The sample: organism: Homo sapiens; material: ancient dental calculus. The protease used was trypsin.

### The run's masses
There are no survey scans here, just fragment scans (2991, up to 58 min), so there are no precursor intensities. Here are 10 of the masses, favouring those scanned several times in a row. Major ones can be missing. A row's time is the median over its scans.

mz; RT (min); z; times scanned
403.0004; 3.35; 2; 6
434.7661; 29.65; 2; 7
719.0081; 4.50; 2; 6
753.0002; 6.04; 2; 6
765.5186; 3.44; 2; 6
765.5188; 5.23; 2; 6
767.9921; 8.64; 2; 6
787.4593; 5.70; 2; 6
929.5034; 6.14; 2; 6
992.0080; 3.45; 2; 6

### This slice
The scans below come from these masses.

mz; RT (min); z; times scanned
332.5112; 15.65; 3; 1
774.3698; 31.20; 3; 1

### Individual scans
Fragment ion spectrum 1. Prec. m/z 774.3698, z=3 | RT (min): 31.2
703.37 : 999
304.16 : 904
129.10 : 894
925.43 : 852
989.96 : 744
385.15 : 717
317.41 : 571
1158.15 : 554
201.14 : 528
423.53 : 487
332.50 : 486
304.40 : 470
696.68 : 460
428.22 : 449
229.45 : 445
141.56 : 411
Peptide call: unknown

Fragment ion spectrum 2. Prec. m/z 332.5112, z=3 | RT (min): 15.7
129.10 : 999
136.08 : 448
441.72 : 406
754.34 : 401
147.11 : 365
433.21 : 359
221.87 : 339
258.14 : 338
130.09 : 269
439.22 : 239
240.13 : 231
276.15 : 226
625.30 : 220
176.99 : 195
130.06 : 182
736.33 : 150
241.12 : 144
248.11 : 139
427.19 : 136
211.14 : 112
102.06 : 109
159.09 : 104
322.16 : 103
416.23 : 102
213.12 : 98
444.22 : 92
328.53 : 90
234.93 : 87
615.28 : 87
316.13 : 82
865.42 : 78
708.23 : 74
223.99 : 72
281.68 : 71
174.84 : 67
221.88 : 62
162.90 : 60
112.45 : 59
Peptide call: IKEWYEK
Probability correct: 90%
Ion assignments:
- 147.11: y1
- 276.15: y2
- 439.22: y3
- 625.30: y4
- 754.34: y5
- 441.72: y6²⁺
- 129.10: y1-H2O
- 130.09: y1-NH3
- 258.14: y2-H2O
- 736.33: y5-H2O
- 433.21: y6-NH3²⁺
- 316.13: int(EW)
- 444.22: int(KEW)
- 102.06: immonium E
- 136.08: immonium Y
- 159.09: immonium W

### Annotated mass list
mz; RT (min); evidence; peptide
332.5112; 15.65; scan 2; IKEWYEK
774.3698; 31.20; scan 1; no label